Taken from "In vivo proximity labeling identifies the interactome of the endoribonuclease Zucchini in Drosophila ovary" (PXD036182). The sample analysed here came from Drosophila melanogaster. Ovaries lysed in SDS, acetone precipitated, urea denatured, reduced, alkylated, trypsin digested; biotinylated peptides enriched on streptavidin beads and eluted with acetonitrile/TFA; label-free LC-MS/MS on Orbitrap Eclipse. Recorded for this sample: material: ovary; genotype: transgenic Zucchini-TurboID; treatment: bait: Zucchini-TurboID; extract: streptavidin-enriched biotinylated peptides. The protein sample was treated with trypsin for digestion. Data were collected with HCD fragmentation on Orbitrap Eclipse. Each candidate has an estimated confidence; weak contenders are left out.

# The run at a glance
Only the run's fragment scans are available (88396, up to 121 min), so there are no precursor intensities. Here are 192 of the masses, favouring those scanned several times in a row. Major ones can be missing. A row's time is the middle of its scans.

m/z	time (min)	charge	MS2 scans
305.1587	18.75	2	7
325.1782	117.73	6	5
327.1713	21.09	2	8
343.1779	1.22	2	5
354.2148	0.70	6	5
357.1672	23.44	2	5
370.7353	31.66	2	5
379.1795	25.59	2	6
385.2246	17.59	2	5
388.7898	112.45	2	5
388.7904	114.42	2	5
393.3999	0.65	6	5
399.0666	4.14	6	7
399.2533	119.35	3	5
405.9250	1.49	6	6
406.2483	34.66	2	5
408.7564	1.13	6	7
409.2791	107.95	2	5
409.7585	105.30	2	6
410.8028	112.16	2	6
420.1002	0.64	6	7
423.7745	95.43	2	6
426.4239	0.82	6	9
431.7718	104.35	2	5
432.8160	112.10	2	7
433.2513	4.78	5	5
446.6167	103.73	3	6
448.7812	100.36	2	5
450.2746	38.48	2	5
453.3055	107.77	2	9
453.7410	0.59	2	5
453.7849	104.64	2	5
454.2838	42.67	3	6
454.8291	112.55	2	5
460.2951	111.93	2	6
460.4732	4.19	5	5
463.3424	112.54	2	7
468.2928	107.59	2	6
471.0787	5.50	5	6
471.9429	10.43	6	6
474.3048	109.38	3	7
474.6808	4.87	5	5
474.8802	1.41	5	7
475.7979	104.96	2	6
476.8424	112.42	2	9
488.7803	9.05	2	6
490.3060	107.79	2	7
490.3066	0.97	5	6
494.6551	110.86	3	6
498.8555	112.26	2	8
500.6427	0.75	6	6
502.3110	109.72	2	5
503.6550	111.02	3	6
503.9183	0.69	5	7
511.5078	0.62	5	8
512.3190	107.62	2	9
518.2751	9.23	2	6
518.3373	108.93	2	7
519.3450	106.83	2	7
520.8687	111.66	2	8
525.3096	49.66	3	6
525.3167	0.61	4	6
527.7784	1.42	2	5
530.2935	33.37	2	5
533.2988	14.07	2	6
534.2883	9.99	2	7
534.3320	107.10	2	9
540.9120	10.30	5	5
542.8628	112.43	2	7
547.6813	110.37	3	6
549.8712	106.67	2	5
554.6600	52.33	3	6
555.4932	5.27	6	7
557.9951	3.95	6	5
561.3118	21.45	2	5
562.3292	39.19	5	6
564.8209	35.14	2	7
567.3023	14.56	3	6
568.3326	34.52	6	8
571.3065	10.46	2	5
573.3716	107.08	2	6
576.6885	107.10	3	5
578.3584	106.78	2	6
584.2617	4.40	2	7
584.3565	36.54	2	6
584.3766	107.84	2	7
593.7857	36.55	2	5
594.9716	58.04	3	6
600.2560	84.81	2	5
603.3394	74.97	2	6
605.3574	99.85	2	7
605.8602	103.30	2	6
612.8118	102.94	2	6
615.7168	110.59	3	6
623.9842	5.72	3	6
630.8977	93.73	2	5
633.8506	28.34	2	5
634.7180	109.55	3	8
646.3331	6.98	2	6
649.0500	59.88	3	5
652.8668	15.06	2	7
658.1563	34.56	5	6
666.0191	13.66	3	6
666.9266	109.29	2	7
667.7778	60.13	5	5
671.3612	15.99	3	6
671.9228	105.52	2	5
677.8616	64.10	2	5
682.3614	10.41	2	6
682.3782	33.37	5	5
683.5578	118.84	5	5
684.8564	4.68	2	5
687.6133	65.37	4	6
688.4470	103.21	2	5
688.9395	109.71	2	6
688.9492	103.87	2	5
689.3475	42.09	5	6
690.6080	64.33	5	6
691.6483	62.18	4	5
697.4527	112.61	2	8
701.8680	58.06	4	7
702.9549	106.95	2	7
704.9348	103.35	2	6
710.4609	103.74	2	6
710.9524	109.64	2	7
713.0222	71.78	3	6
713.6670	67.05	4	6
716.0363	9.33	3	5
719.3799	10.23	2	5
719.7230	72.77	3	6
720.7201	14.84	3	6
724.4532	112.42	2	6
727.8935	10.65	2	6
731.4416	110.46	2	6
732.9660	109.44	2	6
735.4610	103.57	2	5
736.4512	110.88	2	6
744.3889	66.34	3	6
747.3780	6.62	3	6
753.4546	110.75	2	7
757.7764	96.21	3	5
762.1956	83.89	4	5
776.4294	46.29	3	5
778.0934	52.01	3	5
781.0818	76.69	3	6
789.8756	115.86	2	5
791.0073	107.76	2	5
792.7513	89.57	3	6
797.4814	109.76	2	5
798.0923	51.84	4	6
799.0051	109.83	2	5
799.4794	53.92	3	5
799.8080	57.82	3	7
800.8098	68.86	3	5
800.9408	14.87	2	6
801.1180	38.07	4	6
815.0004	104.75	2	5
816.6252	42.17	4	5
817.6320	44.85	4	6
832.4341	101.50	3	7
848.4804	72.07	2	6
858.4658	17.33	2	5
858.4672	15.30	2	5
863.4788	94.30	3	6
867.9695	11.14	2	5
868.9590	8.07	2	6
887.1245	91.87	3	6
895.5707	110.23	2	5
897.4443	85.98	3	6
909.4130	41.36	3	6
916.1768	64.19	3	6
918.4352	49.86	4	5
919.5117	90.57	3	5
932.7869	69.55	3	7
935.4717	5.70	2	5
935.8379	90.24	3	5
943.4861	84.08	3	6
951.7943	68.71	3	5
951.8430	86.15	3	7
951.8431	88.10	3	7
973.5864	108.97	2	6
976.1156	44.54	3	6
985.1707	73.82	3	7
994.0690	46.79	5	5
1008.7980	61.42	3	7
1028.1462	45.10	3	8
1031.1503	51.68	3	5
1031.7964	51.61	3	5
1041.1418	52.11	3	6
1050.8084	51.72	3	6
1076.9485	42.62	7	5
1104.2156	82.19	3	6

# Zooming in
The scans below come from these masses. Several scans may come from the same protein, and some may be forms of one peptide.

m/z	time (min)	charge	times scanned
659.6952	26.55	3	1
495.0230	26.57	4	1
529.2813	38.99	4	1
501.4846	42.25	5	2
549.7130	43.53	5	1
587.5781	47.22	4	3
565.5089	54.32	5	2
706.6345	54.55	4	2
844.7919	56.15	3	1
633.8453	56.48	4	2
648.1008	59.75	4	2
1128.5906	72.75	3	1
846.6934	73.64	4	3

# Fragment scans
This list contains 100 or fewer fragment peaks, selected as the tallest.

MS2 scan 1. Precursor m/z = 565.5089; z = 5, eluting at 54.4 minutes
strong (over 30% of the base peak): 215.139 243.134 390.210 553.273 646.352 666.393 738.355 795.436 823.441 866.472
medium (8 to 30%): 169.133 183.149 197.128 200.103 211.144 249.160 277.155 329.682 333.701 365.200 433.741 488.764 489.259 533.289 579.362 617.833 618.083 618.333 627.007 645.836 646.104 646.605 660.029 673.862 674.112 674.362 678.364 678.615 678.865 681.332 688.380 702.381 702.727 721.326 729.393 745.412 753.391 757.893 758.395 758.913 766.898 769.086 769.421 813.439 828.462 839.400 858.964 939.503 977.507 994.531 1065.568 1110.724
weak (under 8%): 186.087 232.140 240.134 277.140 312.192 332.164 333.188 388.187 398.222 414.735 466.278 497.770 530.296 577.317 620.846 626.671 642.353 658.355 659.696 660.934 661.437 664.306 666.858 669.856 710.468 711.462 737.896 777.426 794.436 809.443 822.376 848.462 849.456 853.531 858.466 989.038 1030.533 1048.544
What each peak is: y3 (466.278) | y4 (579.362) | y5 (666.393) | y5^2 (333.701) | y6 (795.436) | y6^2 (398.222) | y7 (866.472) | y7^2 (433.741) | y8 (994.531) | y8^2 (497.770) | y9 (1065.568) | y9^2 (533.289) | y17^2 (939.503) | y17^3 (626.671) | y18^2 (989.038) | y18^3 (659.696) | y20^3 (745.412) | y21^3 (769.086) | b2 (243.134) | b15^2 (823.441) | y6-H2O (777.426) | y7-H2O (848.462) | y8-NH3 (977.507) | y8-H2O^2 (488.764) | y8-NH3^2 (489.259) | y9-NH3 (1048.544) | y13-NH3^2 (753.391) | b12-H2O^2 (642.353) | a2 (215.139) | y17^3 13C (627.007) | y18^3 13C (660.029) | y21^3 13C (769.421)
Match: IELYAEKVAARGLC[Carbamidomethyl]AIAQAESLRYK 99%
From: Small ribosomal subunit protein uS3 (RpS3, Q06559)
Probable second peptide in the scan: VPLTSALKAKILALTGQYGTGR (4+, m/z 565.34): b2 (197.128) | y2 (232.140) | y3 (333.188) | y4 (390.210) | y5 (553.273) | y6 (681.332) | y7 (738.355) | y8 (839.400)

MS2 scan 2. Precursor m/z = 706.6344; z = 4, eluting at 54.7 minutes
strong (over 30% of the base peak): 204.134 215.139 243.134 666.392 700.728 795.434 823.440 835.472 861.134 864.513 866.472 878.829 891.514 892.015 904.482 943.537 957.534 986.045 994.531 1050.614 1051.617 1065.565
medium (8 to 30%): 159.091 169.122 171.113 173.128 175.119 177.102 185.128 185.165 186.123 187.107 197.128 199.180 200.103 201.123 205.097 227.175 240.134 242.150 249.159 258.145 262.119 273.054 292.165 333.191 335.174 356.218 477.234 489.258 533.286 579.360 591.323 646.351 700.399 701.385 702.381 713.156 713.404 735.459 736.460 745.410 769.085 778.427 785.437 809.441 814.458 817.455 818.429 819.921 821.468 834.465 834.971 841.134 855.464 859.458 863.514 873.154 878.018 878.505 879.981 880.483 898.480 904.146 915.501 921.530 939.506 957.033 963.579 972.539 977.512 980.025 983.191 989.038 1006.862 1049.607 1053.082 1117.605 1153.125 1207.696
Same neutral mass as scan 1, at another charge and at about the same time. The peaks in common include that scan's y7, y8, y9, y9^2, y17^2, y18^2, y20^3 and y21^3.
What each peak is: y4 (579.360) | y5 (666.392) | y6 (795.434) | y7 (866.472) | y8 (994.531) | y9 (1065.565) | y9^2 (533.286) | y17^2 (939.506) | y18^2 (989.038) | y19^2 (1053.082) | y20^2 (1117.605) | y20^3 (745.410) | y21^2 (1153.125) | y21^3 (769.085) | y23^3 (861.134) | y24^3 (904.146) | b2 (243.134) | b3 (356.218) | b15^2 (823.440) | b16^2 (879.981) | b17^2 (915.501) | y2-H2O (292.165) | y8-NH3 (977.512) | y8-NH3^2 (489.258) | y15-H2O^2 (859.458) | y18-H2O^2 (980.025) | a2 (215.139) | VAA internal (242.150) | ELYA internal (477.234) | b16^2 13C (880.483) | y24^3 13C (904.482)
Match: IELYAEKVAARGLC[Carbamidomethyl]AIAQAESLRYK 99%
From: Small ribosomal subunit protein uS3 (RpS3, Q06559)

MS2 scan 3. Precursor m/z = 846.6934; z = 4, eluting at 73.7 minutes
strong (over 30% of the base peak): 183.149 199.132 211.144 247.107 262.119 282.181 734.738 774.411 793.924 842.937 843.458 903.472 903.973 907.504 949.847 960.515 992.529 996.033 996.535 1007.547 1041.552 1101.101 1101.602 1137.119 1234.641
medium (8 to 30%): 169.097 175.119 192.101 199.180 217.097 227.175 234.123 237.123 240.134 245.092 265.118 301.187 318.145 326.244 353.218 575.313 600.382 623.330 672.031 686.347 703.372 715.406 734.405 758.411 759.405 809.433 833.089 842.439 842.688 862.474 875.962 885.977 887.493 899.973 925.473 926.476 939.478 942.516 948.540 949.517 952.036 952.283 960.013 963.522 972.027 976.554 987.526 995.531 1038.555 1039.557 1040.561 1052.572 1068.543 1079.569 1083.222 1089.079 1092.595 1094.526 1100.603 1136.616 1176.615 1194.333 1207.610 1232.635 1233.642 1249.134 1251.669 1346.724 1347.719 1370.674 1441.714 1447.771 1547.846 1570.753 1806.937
What each peak is: y1 (175.119) | y5 (575.313) | y6 (703.372) | y7 (774.411) | y8 (887.493) | y14^2 (758.411) | y15^2 (793.924) | y16^2 (843.458) | y17^2 (907.504) | y18^2 (972.027) | y19^2 (1007.547) | y19^3 (672.031) | y20^2 (1089.079) | y26^3 (949.517) | y27^3 (992.529) | y28^3 (1041.552) | y29^3 (1079.569) | b2 (262.119) | b9 (1094.526) | b10 (1207.610) | b11 (1370.674) | b12 (1441.714) | b13 (1570.753) | b22^2 (1249.134) | b22^3 (833.089) | y6-NH3 (686.347) | y18-NH3^2 (963.522) | y21-H2O^2 (1136.616) | b2-NH3 (245.092) | b19-NH3^2 (1068.543) | a2 (234.123) | prec-NH3^4 (842.439) | prec-NH3^4 13C (842.688) | prec-NH3^4 13C2 (842.937) | y26^3 13C (949.847)
Match: FNFETGRIELYAEKVAARGLC[Carbamidomethyl]AIAQAESLR 99%
From: Small ribosomal subunit protein uS3 (RpS3, Q06559)

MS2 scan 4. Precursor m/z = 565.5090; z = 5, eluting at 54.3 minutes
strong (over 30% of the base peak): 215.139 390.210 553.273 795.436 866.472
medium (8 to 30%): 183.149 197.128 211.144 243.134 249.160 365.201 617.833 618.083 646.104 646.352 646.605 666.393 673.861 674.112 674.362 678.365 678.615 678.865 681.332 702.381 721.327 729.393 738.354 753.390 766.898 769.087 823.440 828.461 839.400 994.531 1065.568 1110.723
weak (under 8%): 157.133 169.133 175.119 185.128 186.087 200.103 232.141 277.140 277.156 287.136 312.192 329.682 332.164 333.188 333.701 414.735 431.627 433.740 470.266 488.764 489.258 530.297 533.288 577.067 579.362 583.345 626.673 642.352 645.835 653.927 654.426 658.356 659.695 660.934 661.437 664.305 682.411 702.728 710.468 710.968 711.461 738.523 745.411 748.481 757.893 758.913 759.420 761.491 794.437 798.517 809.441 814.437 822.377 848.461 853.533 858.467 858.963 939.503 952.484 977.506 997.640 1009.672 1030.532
Same neutral mass as scan 2, in a different charge state and at about the same time. Shared peaks include scan 2's y6, y7, y8, y9, y9^2, y17^2, y20^3 and y21^3.
What each peak is: y4 (579.362) | y5 (666.393) | y5^2 (333.701) | y6 (795.436) | y7 (866.472) | y7^2 (433.740) | y8 (994.531) | y9 (1065.568) | y9^2 (533.288) | y17^2 (939.503) | y17^3 (626.673) | y18^3 (659.695) | y20^3 (745.411) | y21^3 (769.087) | b2 (243.134) | b15^2 (823.440) | y7-H2O (848.461) | y8-NH3 (977.506) | y8-H2O^2 (488.764) | y8-NH3^2 (489.258) | y13-NH3^2 (753.390) | b15-H2O^2 (814.437) | a2 (215.139)
Match: IELYAEKVAARGLC[Carbamidomethyl]AIAQAESLRYK 99%
From: Small ribosomal subunit protein uS3 (RpS3, Q06559)
Probable second peptide in the scan: VPLTSALKAKILALTGQYGTGR (4+, m/z 565.34): y1 (175.119) | b2 (197.128) | y2 (232.141) | y3 (333.188) | y4 (390.210) | y5 (553.273) | y6 (681.332) | b7 (682.411) | y7 (738.354) | y8 (839.400) | y9 (952.484)

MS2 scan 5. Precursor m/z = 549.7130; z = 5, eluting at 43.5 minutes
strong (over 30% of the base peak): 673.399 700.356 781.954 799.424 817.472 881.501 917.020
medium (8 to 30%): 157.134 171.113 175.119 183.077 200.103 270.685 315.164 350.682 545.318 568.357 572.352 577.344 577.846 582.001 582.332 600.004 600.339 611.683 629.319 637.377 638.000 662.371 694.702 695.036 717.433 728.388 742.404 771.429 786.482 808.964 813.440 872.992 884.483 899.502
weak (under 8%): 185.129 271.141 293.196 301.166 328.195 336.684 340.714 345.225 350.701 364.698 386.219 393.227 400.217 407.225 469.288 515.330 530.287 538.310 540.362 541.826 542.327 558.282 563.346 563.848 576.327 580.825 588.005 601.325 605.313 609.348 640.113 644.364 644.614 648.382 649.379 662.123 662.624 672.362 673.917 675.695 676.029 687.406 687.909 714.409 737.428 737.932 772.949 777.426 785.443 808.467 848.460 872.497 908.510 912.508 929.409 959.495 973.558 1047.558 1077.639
What each peak is: y1 (175.119) | y3 (345.225) | y5 (515.330) | y6 (572.352) | y7 (673.399) | y8 (786.482) | y10 (1077.639) | y12^2 (673.917) | y13^2 (717.433) | y14^2 (781.954) | y15^2 (817.472) | y15^3 (545.318) | y16^2 (881.501) | y16^3 (588.005) | y17^2 (917.020) | y17^3 (611.683) | y18^2 (973.558) | y18^3 (649.379) | b2 (171.113) | b6 (568.357) | b7 (728.388) | b7^2 (364.698) | b8 (799.424) | b8^2 (400.217) | b9 (912.508) | y3-NH3 (328.195) | y14-H2O^2 (772.949) | y15-H2O^2 (808.467) | y15-NH3^2 (808.964) | y16-H2O^2 (872.497) | y16-NH3^2 (872.992) | y17-NH3^2 (908.510) | a6 (540.362) | a8 (771.429) | AI-CO internal (157.134) | AI internal (185.129) | AQ internal (200.103) | AQA internal (271.141)
Match: VAARGLC[Carbamidomethyl]AIAQAESLRYKLTGGLAVR 99%
From: Small ribosomal subunit protein uS3 (RpS3, Q06559)

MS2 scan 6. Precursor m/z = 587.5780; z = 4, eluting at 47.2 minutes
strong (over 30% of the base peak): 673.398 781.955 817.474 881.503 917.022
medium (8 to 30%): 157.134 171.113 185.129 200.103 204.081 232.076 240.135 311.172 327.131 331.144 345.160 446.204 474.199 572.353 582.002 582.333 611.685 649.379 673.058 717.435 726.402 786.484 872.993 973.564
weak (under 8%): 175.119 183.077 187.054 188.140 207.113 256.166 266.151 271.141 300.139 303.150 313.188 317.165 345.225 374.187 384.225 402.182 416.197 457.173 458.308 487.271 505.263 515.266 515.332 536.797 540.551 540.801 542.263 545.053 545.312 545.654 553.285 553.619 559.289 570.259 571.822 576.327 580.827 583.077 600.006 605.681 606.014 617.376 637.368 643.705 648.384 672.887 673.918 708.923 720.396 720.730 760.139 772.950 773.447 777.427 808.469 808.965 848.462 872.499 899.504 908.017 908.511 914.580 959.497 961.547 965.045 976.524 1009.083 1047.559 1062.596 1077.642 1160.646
Compared with scan 5, this peptide measures about 397.25 Da lighter. The peaks in common include scan 5's y13^2, y14^2, y15^2, y16^2, y17^2, y17^3, y18^2 and y18^3. Shifted by that mass: scan 5's b6 to 171.113 (b2 here), b7 to 331.144 (b3 here), b8 to 402.182 (b4 here), b9 to 515.266 (b5 here).
What each peak is: y1 (175.119) | y3 (345.225) | y4 (458.308) | y5 (515.332) | y6 (572.353) | y7 (673.398) | y8 (786.484) | y9 (914.580) | y10 (1077.642) | y11^2 (617.376) | y12^2 (673.918) | y13^2 (717.435) | y14^2 (781.955) | y15^2 (817.474) | y16^2 (881.503) | y17^2 (917.022) | y17^3 (611.685) | y18^2 (973.564) | y18^3 (649.379) | y19^2 (1009.083) | y19^3 (673.058) | y20^3 (726.402) | y20^4 (545.053) | b2 (171.113) | b3 (331.144) | b4 (402.182) | b5 (515.266) | y13-NH3^2 (708.923) | y14-H2O^2 (772.950) | y14-NH3^2 (773.447) | y15-H2O^2 (808.469) | y15-NH3^2 (808.965) | y16-H2O^2 (872.499) | y16-NH3^2 (872.993) | y17-H2O^2 (908.017) | y17-NH3^2 (908.511) | y18-NH3^2 (965.045) | a3 (303.150) | a4 (374.187) | a5 (487.271) | prec-H2O^4 (583.077) | AI-CO internal (157.134) | AI internal (185.129) | AQ internal (200.103) | C[Carbamidomethyl]A-CO internal (204.081) | C[Carbamidomethyl]A internal (232.076) | AIA internal (256.166) | AQA internal (271.141) | IAQ internal (313.188) | LC[Carbamidomethyl]A internal (345.160) | AIAQ internal (384.225) | C[Carbamidomethyl]AIA internal (416.197)
Match: GLC[Carbamidomethyl]AIAQAESLRYKLTGGLAVR 99%
From: Small ribosomal subunit protein uS3 (RpS3, Q06559)

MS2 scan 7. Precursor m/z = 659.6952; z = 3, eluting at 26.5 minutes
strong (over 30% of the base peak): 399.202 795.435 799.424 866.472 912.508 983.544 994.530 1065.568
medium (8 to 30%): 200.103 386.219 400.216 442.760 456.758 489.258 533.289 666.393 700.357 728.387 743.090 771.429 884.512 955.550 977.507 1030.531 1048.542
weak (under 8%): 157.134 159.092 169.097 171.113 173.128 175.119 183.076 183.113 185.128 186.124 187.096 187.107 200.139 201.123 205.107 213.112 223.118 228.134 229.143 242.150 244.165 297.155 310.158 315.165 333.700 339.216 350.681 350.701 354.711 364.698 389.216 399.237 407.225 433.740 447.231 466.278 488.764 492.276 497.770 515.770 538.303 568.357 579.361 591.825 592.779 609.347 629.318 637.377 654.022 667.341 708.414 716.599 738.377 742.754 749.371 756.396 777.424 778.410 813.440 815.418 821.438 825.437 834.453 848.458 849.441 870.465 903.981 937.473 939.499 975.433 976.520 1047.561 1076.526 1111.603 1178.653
Against scan 5, the neutral mass is about 767.46 Da lighter. Recurring here: scan 5's b2, b6, b7, b7^2, b8, b8^2 and b9. Moved by the same mass, divided by the ion's charge: scan 5's y13^2 to 333.700 (y5^2 here), y15^2 to 433.740 (y7^2 here), y16^2 to 497.770 (y8^2 here), y17^2 to 533.289 (y9^2 here).
What each peak is: y3 (466.278) | y4 (579.361) | y5 (666.393) | y5^2 (333.700) | y6 (795.435) | y7 (866.472) | y7^2 (433.740) | y8 (994.530) | y8^2 (497.770) | y9 (1065.568) | y9^2 (533.289) | y10 (1178.653) | y16^2 (903.981) | y17^2 (939.499) | b2 (171.113) | b3 (242.150) | b6 (568.357) | b7 (728.387) | b7^2 (364.698) | b8 (799.424) | b8^2 (400.216) | b9 (912.508) | b9^2 (456.758) | b10 (983.544) | b10^2 (492.276) | b11 (1111.603) | b12^2 (591.825) | b15^2 (756.396) | b16^2 (834.453) | y6-H2O (777.424) | y6-NH3 (778.410) | y6-H2O^2 (389.216) | y7-H2O (848.458) | y7-NH3 (849.441) | y8-H2O (976.520) | y8-NH3 (977.507) | y8-H2O^2 (488.764) | y8-NH3^2 (489.258) | y9-H2O (1047.561) | y9-NH3 (1048.542) | a8 (771.429) | a9 (884.512) | a10 (955.550) | prec-NH3^3 (654.022) | AI-CO internal (157.134) | SL-CO internal (173.128) | SL-H2O internal (183.113) | AI internal (185.128) | AQ internal (200.103) | SL internal (201.123)
Match: VAARGLC[Carbamidomethyl]AIAQAESLRYK 99%
From: Small ribosomal subunit protein uS3 (RpS3, Q06559)

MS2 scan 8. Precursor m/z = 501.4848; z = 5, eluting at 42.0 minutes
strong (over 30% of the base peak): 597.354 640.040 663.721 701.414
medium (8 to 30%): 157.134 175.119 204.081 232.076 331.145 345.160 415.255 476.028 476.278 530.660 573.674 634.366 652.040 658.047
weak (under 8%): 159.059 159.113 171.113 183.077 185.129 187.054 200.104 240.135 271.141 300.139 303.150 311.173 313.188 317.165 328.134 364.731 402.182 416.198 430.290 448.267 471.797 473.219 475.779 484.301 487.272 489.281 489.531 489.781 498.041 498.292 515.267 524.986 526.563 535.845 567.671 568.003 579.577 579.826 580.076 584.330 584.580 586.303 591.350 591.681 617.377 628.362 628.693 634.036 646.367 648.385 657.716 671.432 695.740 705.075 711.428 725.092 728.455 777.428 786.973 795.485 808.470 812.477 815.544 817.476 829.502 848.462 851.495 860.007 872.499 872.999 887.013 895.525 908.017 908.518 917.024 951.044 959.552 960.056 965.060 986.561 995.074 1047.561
Relative to scan 6, the neutral mass is about 156.10 Da heavier. Recurring here: that scan's b2, b3, b4, b5 and y1. Shifted by that mass, divided by the ion's charge: that scan's y5 to 671.432 (y6 here), y6 to 728.455 (y7 here), y7 to 829.502 (y8 here), y13^2 to 795.485 (y14^2 here), y14^2 to 860.007 (y15^2 here).
What each peak is: y1 (175.119) | y3 (430.290) | y6 (671.432) | y7 (728.455) | y7^2 (364.731) | y8 (829.502) | y8^2 (415.255) | y9^2 (471.797) | y10^2 (535.845) | y11^2 (617.377) | y14^2 (795.485) | y14^3 (530.660) | y15^2 (860.007) | y15^3 (573.674) | y16^2 (895.525) | y16^3 (597.354) | y17^2 (959.552) | y17^3 (640.040) | y18^2 (995.074) | y18^3 (663.721) | y19^3 (701.414) | y20^3 (725.092) | b2 (171.113) | b3 (331.145) | b4 (402.182) | b5 (515.267) | b6 (586.303) | y4-NH3 (484.301) | y7-NH3 (711.428) | y8-NH3 (812.477) | y14-NH3^2 (786.973) | y15-NH3^2 (851.495) | y16-NH3^2 (887.013) | y17-NH3^2 (951.044) | y18-NH3^2 (986.561) | a3 (303.150) | a5 (487.272) | AI-CO internal (157.134) | AI internal (185.129) | AQ internal (200.104) | C[Carbamidomethyl]A-CO internal (204.081) | C[Carbamidomethyl]A internal (232.076) | AQA internal (271.141) | IAQ internal (313.188) | LC[Carbamidomethyl]A internal (345.160) | C[Carbamidomethyl]AIA internal (416.198) | RYK internal (448.267) | y17^2 13C (960.056)
Match: GLC[Carbamidomethyl]AIAQAESLRYKLTGGLAVRR 99%
From: Small ribosomal subunit protein uS3 (RpS3, Q06559)

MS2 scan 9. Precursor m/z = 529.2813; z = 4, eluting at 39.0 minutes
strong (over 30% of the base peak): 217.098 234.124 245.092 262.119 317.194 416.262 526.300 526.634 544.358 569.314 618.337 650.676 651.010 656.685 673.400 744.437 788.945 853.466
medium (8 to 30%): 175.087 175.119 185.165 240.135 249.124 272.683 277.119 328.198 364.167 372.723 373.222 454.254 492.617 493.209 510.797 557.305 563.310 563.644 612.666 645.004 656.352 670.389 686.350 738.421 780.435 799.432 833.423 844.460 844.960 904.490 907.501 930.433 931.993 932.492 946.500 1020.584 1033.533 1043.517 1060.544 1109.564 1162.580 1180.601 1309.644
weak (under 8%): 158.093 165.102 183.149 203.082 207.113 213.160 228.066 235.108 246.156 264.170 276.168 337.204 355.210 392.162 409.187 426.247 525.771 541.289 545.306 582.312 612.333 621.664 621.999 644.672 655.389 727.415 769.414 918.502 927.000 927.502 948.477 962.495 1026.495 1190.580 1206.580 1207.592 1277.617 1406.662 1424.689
Against scan 3, this peptide measures about 1269.65 Da lighter. The peaks in common include that scan's b2 and y1. Moved by the same mass, divided by the ion's charge: that scan's y17^2 to 272.683 (y5^2 here), y18^2 to 337.204 (y6^2 here), y19^2 to 372.723 (y7^2 here), y20^2 to 454.254 (y8^2 here), y26^3 to 526.300 (y14^3 here).
What each peak is: y1 (175.119) | y2 (246.156) | y3 (317.194) | y4 (416.262) | y5 (544.358) | y5^2 (272.683) | y6 (673.400) | y6^2 (337.204) | y7 (744.437) | y7^2 (372.723) | y8 (907.501) | y8^2 (454.254) | y9 (1020.584) | y9^2 (510.797) | y13^2 (738.421) | y13^3 (492.617) | y14^2 (788.945) | y14^3 (526.300) | y15^2 (853.466) | y15^3 (569.314) | y16^2 (927.000) | y16^3 (618.337) | y17^3 (656.352) | b2 (262.119) | b3 (409.187) | y1-NH3 (158.093) | y5-NH3^2 (264.170) | y6-H2O (655.389) | y6-H2O^2 (328.198) | y7-NH3 (727.415) | y14-NH3^2 (780.435) | y15-H2O^2 (844.460) | y15-NH3^2 (844.960) | b2-NH3 (245.092) | b3-NH3 (392.162) | b10-NH3 (1190.580) | b12-NH3 (1424.689) | a2 (234.124) | YA-CO internal (207.113) | YA internal (235.108) | FE-CO internal (249.124) | FE internal (277.119) | y14^3 13C (526.634) | y17^3 13C (656.685) | y16^2 13C (927.502)
Match: FNFETGRIELYAEKVAAR 99%
From: Small ribosomal subunit protein uS3 (RpS3, Q06559)

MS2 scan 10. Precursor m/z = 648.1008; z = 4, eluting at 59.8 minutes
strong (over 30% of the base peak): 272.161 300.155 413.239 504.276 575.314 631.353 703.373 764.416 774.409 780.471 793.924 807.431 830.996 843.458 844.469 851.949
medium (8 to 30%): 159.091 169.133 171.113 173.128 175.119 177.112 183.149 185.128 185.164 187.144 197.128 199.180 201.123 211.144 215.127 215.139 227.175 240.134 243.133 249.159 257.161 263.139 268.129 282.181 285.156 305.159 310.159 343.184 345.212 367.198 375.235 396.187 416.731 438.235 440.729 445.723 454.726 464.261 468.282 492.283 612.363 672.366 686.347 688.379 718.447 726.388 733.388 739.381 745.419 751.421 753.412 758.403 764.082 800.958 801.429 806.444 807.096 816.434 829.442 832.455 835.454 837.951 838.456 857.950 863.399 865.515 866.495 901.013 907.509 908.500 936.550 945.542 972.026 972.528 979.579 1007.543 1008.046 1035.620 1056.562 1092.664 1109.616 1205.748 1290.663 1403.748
Compared with scan 3, the neutral mass is about 794.37 Da lighter. Shared peaks include scan 3's y6, y7, y14^2, y15^2, y16^2, y17^2, y18^2 and y19^2. Shifted by that mass, divided by the ion's charge: scan 3's b9 to 300.155 (b2 here), b10 to 413.239 (b3 here), b22^2 to 851.949 (b15^2 here).
What each peak is: y1 (175.119) | y3 (375.235) | y4 (504.276) | y5 (575.314) | y6 (703.373) | y7 (774.409) | y14^2 (758.403) | y15^2 (793.924) | y16^2 (843.458) | y17^2 (907.509) | y18^2 (972.026) | y19^2 (1007.543) | y20^3 (726.388) | y21^3 (764.082) | y22^3 (807.096) | b1 (171.113) | b2 (300.155) | b3 (413.239) | b14^2 (816.434) | b15^2 (851.949) | b16^2 (908.500) | b18^2 (1008.046) | b18^3 (672.366) | y6-NH3 (686.347) | y6-H2O^2 (343.184) | b9-H2O (1056.562) | b14-H2O^2 (807.431) | a2 (272.161) | SL-CO internal (173.128) | AI internal (185.128) | SL internal (201.123) | EL-CO internal (215.139) | EL internal (243.133) | y21^3 13C (764.416) | y18^2 13C (972.528)
Match: [Carbamidomethyl]-IELYAEKVAARGLC[Carbamidomethyl]AIAQAESLR 80%
From: Small ribosomal subunit protein uS3 (RpS3, Q06559), if the peptide is right

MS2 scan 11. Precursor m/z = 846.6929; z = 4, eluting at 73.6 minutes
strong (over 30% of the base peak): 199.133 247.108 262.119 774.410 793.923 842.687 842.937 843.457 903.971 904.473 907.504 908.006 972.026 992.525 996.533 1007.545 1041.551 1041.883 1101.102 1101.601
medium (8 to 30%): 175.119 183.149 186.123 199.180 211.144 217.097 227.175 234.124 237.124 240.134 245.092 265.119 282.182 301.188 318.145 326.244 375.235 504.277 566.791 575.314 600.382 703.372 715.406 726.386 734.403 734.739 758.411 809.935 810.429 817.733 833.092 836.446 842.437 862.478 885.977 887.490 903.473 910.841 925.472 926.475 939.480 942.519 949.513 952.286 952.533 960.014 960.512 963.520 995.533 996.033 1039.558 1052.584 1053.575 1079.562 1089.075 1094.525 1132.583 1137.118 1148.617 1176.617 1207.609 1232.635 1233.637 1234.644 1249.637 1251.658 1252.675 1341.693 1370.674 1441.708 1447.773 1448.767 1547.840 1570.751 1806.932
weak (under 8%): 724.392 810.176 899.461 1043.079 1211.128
The same precursor as scan 3 and at about the same time. Shared peaks include that scan's y17^2, y18^2, y19^2, y20^2, y26^3, y27^3, y28^3 and y29^3.
What each peak is: y1 (175.119) | y3 (375.235) | y4 (504.277) | y5 (575.314) | y6 (703.372) | y7 (774.410) | y8 (887.490) | y14^2 (758.411) | y15^2 (793.923) | y16^2 (843.457) | y17^2 (907.504) | y18^2 (972.026) | y19^2 (1007.545) | y20^2 (1089.075) | y20^3 (726.386) | y26^3 (949.513) | y27^3 (992.525) | y28^3 (1041.551) | y29^3 (1079.562) | b2 (262.119) | b9 (1094.525) | b10 (1207.609) | b11 (1370.674) | b12 (1441.708) | b13 (1570.751) | b15^2 (899.461) | b22^3 (833.092) | y18-NH3^2 (963.520) | b2-NH3 (245.092) | b16-NH3^2 (926.475) | a2 (234.124) | prec-NH3^4 (842.437) | prec-NH3^4 13C (842.687) | prec-NH3^4 13C2 (842.937) | y17^2 13C (908.006) | y28^3 13C (1041.883)
Match: FNFETGRIELYAEKVAARGLC[Carbamidomethyl]AIAQAESLR 99%
From: Small ribosomal subunit protein uS3 (RpS3, Q06559)

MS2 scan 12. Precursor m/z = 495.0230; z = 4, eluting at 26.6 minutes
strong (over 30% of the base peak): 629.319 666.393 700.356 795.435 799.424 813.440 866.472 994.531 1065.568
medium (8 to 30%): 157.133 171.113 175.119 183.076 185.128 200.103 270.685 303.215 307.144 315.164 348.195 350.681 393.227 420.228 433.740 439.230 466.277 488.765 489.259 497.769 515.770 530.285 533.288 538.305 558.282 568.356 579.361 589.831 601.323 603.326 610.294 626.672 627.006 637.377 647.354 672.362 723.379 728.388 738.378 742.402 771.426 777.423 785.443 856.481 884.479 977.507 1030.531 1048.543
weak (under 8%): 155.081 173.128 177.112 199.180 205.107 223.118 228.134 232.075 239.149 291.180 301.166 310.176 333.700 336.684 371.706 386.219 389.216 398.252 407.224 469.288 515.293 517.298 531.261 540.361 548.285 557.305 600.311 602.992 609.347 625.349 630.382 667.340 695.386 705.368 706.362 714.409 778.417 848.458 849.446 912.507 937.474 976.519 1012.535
The same neutral mass as scan 7, in a different charge state and at about the same time. Shared peaks include scan 7's y5^2, y6, y7, y7^2, y8, y8^2, y9 and y9^2.
What each peak is: y2 (310.176) | y3 (466.277) | y4 (579.361) | y5 (666.393) | y5^2 (333.700) | y6 (795.435) | y7 (866.472) | y7^2 (433.740) | y8 (994.531) | y8^2 (497.769) | y9 (1065.568) | y9^2 (533.288) | y10^2 (589.831) | y11^2 (625.349) | y12^2 (705.368) | y16^3 (602.992) | y17^3 (626.672) | b2 (171.113) | b4 (398.252) | b6 (568.356) | b7 (728.388) | b8 (799.424) | b9 (912.507) | y6-H2O (777.423) | y6-H2O^2 (389.216) | y7-H2O (848.458) | y7-NH3 (849.446) | y8-H2O (976.519) | y8-NH3 (977.507) | y8-H2O^2 (488.765) | y8-NH3^2 (489.259) | y9-NH3 (1048.543) | a6 (540.361) | a8 (771.426) | AI-CO internal (157.133) | AI internal (185.128) | AQ internal (200.103) | C[Carbamidomethyl]A internal (232.075) | y16^3 13C (603.326) | y17^3 13C (627.006)
Match: VAARGLC[Carbamidomethyl]AIAQAESLRYK 99%
From: Small ribosomal subunit protein uS3 (RpS3, Q06559)
Probable second peptide in the scan: IGTHSNLIVQLC[Carbamidomethyl]K (3+, m/z 494.94): y2 (307.144) | y3 (420.228) | y4 (548.285) | b6 (610.294) | y5 (647.354) | b7 (723.379)

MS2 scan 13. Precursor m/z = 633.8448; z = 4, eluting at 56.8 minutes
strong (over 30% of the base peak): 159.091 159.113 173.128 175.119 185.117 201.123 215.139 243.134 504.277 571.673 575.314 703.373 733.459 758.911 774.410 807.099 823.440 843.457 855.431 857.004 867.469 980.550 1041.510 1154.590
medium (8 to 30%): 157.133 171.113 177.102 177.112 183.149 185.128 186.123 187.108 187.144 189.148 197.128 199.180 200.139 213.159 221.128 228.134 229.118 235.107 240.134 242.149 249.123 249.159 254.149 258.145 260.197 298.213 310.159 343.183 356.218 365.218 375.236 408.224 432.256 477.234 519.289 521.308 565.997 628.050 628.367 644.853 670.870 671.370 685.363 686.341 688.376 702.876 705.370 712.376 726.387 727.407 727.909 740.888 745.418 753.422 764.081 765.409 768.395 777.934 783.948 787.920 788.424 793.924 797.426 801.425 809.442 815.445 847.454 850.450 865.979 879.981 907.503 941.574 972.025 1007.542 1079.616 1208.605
Relative to scan 1, the neutral mass is about 291.16 Da lighter. Recurring here: scan 1's b2 and b15^2. Moved by the same mass: scan 1's y3 to 175.119 (y1 here), y5 to 375.236 (y3 here), y6 to 504.277 (y4 here), y7 to 575.314 (y5 here), y8 to 703.373 (y6 here).
What each peak is: y1 (175.119) | y3 (375.236) | y4 (504.277) | y5 (575.314) | y6 (703.373) | y7 (774.410) | y15^2 (793.924) | y16^2 (843.457) | y17^2 (907.503) | y18^2 (972.025) | y19^2 (1007.542) | y20^3 (726.387) | y21^3 (764.081) | y22^3 (807.099) | b2 (243.134) | b3 (356.218) | b7 (847.454) | b14^2 (787.920) | b15^2 (823.440) | b16^2 (879.981) | y6-H2O (685.363) | y6-NH3 (686.341) | y6-H2O^2 (343.183) | a2 (215.139) | VAA internal (242.149) | ELYA internal (477.234) | b14^2 13C (788.424)
Match: IELYAEKVAARGLC[Carbamidomethyl]AIAQAESLR 99%
From: Small ribosomal subunit protein uS3 (RpS3, Q06559)

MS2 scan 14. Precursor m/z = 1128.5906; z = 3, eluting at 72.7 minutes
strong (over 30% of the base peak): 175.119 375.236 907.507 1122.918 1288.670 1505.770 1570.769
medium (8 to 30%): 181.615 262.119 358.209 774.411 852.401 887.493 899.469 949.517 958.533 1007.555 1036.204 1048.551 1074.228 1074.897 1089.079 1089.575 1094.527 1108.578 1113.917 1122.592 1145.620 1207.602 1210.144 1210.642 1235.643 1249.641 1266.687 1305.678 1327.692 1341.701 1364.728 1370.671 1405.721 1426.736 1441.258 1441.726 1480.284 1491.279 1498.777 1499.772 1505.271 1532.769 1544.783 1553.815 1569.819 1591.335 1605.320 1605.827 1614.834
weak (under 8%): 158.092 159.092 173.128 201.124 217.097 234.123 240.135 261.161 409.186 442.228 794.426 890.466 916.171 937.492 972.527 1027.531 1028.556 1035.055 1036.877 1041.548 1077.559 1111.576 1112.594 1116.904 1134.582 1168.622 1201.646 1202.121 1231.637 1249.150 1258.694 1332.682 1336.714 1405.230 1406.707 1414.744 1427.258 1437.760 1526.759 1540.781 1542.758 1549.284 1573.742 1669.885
Same neutral mass as scan 3, at another charge. The peaks in common include scan 3's b22^2, y1, y7, y8, y17^2, y19^2, y20^2 and y28^3.
What each peak is: y1 (175.119) | y3 (375.236) | y7 (774.411) | y8 (887.493) | y9 (958.533) | y11 (1231.637) | y12 (1288.670) | y17^2 (907.507) | y19^2 (1007.555) | y20^2 (1089.079) | y21^2 (1145.620) | y22^2 (1210.144) | y23^2 (1266.687) | y28^3 (1041.548) | b2 (262.119) | b3 (409.186) | b7 (852.401) | b9 (1094.527) | b10 (1207.602) | b11 (1370.671) | b12 (1441.726) | b13 (1570.769) | b15^2 (899.469) | b18^2 (1048.551) | b22^2 (1249.150) | b23^2 (1305.678) | b25^2 (1405.230) | b27^2 (1505.271) | b29^2 (1605.320) | y1-NH3 (158.092) | y3-NH3 (358.209) | y14-NH3 (1498.777) | y15-NH3 (1569.819) | y25-NH3^2 (1364.728) | b15-H2O^2 (890.466) | b24-NH3^2 (1332.682) | a2 (234.123) | a13 (1542.758) | prec-H2O^3 (1122.592) | prec-NH3^3 (1122.918) | SL-CO internal (173.128) | SL internal (201.124) | y20^2 13C (1089.575) | y22^2 13C (1210.642) | b25^2 13C (1405.721) | y14-NH3 13C (1499.772) | b27^2 13C (1505.770) | b29^2 13C (1605.827)
Match: FNFETGRIELYAEKVAARGLC[Carbamidomethyl]AIAQAESLR 99%
From: Small ribosomal subunit protein uS3 (RpS3, Q06559)

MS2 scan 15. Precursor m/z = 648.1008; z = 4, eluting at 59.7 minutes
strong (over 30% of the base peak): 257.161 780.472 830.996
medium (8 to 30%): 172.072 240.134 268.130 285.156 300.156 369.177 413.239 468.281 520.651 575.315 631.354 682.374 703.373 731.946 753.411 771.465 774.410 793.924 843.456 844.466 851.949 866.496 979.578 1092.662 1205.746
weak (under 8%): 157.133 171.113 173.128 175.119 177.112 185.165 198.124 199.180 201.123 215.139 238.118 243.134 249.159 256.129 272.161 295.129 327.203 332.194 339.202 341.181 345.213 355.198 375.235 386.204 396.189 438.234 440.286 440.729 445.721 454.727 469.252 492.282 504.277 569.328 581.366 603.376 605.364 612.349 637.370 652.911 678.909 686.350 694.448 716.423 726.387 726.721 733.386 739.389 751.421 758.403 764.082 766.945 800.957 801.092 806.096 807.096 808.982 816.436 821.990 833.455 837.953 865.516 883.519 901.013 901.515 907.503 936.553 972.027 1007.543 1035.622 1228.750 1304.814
Relative to scan 13, the neutral mass is about 57.02 Da heavier. Shared peaks include that scan's y15^2, y16^2, y17^2, y18^2, y19^2, y20^3, y21^3 and y22^3. Shifted by that mass, divided by the ion's charge: that scan's b2 to 300.156, b3 to 413.239, b14^2 to 816.436, b15^2 to 851.949.
What each peak is: y1 (175.119) | y3 (375.235) | y4 (504.277) | y5 (575.315) | y6 (703.373) | y7 (774.410) | y14^2 (758.403) | y15^2 (793.924) | y16^2 (843.456) | y17^2 (907.503) | y18^2 (972.027) | y19^2 (1007.543) | y20^3 (726.387) | y21^3 (764.082) | y22^3 (807.096) | b1 (171.113) | b2 (300.156) | b3 (413.239) | b14^2 (816.436) | b15^2 (851.949) | y6-NH3 (686.350) | a2 (272.161) | y20^3 13C (726.721)
Match: [Carbamidomethyl]-IELYAEKVAARGLC[Carbamidomethyl]AIAQAESLR 85%
From: Small ribosomal subunit protein uS3 (RpS3, Q06559)

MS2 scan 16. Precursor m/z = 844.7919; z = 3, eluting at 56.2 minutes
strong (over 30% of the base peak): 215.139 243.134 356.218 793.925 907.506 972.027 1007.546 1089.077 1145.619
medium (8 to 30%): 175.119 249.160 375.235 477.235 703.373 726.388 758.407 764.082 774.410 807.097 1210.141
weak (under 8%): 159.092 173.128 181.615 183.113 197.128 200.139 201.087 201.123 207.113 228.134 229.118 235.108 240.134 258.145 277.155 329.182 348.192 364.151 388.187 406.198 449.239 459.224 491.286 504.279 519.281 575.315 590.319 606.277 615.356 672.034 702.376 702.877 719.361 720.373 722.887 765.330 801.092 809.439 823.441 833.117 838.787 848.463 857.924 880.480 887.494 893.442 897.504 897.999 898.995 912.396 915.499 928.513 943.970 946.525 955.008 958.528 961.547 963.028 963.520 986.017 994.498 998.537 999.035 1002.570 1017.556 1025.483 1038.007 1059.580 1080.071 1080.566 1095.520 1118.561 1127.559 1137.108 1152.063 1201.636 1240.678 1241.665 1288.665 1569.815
The same neutral mass as scan 13, in a different charge state. The peaks in common include that scan's y7, y15^2, y17^2, y18^2, y19^2, y20^3, y21^3 and y22^3.
What each peak is: y1 (175.119) | y3 (375.235) | y4 (504.279) | y5 (575.315) | y6 (703.373) | y7 (774.410) | y8 (887.494) | y9 (958.528) | y10 (1118.561) | y12 (1288.665) | y13^2 (722.887) | y14^2 (758.407) | y15^2 (793.925) | y17^2 (907.506) | y18^2 (972.027) | y19^2 (1007.546) | y20^2 (1089.077) | y20^3 (726.388) | y21^2 (1145.619) | y21^3 (764.082) | y22^2 (1210.141) | y22^3 (807.097) | b2 (243.134) | b3 (356.218) | b4 (519.281) | b5 (590.319) | b6 (719.361) | b8 (946.525) | b9 (1017.556) | b15^2 (823.441) | b17^2 (915.499) | y15-NH3 (1569.815) | y17-NH3^2 (898.995) | y18-H2O^2 (963.028) | y18-NH3^2 (963.520) | y19-H2O^2 (998.537) | y19-NH3^2 (999.035) | y20-H2O^2 (1080.071) | y20-NH3^2 (1080.566) | y21-NH3^2 (1137.108) | y22-NH3^2 (1201.636) | b8-H2O (928.513) | a2 (215.139) | a4 (491.286) | prec-H2O^3 (838.787) | SL-CO internal (173.128) | SL-H2O internal (183.113) | AE internal (201.087) | SL internal (201.123) | YA-CO internal (207.113) | YA internal (235.108) | EK-H2O internal (240.134) | LY-CO internal (249.160) | EK internal (258.145) | LY internal (277.155) | AEK internal (329.182) | LYA internal (348.192) | YAE internal (364.151) | ELY-H2O internal (388.187) | ELY internal (406.198) | ELYA internal (477.235)
Match: IELYAEKVAARGLC[Carbamidomethyl]AIAQAESLR 99%
From: Small ribosomal subunit protein uS3 (RpS3, Q06559)

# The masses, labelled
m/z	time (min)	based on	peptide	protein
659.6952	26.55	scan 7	VAARGLC[Carbamidomethyl]AIAQAESLRYK	RpS3
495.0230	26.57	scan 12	VAARGLC[Carbamidomethyl]AIAQAESLRYK	RpS3
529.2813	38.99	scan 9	FNFETGRIELYAEKVAAR	RpS3
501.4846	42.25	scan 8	GLC[Carbamidomethyl]AIAQAESLRYKLTGGLAVRR	RpS3
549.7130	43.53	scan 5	VAARGLC[Carbamidomethyl]AIAQAESLRYKLTGGLAVR	RpS3
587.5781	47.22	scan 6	GLC[Carbamidomethyl]AIAQAESLRYKLTGGLAVR	RpS3
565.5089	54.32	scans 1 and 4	IELYAEKVAARGLC[Carbamidomethyl]AIAQAESLRYK	RpS3
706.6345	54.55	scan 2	IELYAEKVAARGLC[Carbamidomethyl]AIAQAESLRYK	RpS3
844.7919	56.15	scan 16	IELYAEKVAARGLC[Carbamidomethyl]AIAQAESLR	RpS3
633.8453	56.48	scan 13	IELYAEKVAARGLC[Carbamidomethyl]AIAQAESLR	RpS3
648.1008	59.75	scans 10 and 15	[Carbamidomethyl]-IELYAEKVAARGLC[Carbamidomethyl]AIAQAESLR	RpS3
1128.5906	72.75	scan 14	FNFETGRIELYAEKVAARGLC[Carbamidomethyl]AIAQAESLR	RpS3
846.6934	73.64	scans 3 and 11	FNFETGRIELYAEKVAARGLC[Carbamidomethyl]AIAQAESLR	RpS3

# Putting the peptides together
- Scans 1, 2, 3, 4, 5, 6, 7, 8, 9, 11, 12, 13, 14, 15 and 16: 8 peptides of Small ribosomal subunit protein uS3 (RpS3, Q06559). These scans cover residues 79-119 of its 246 residues. Scan 10 may belong here too.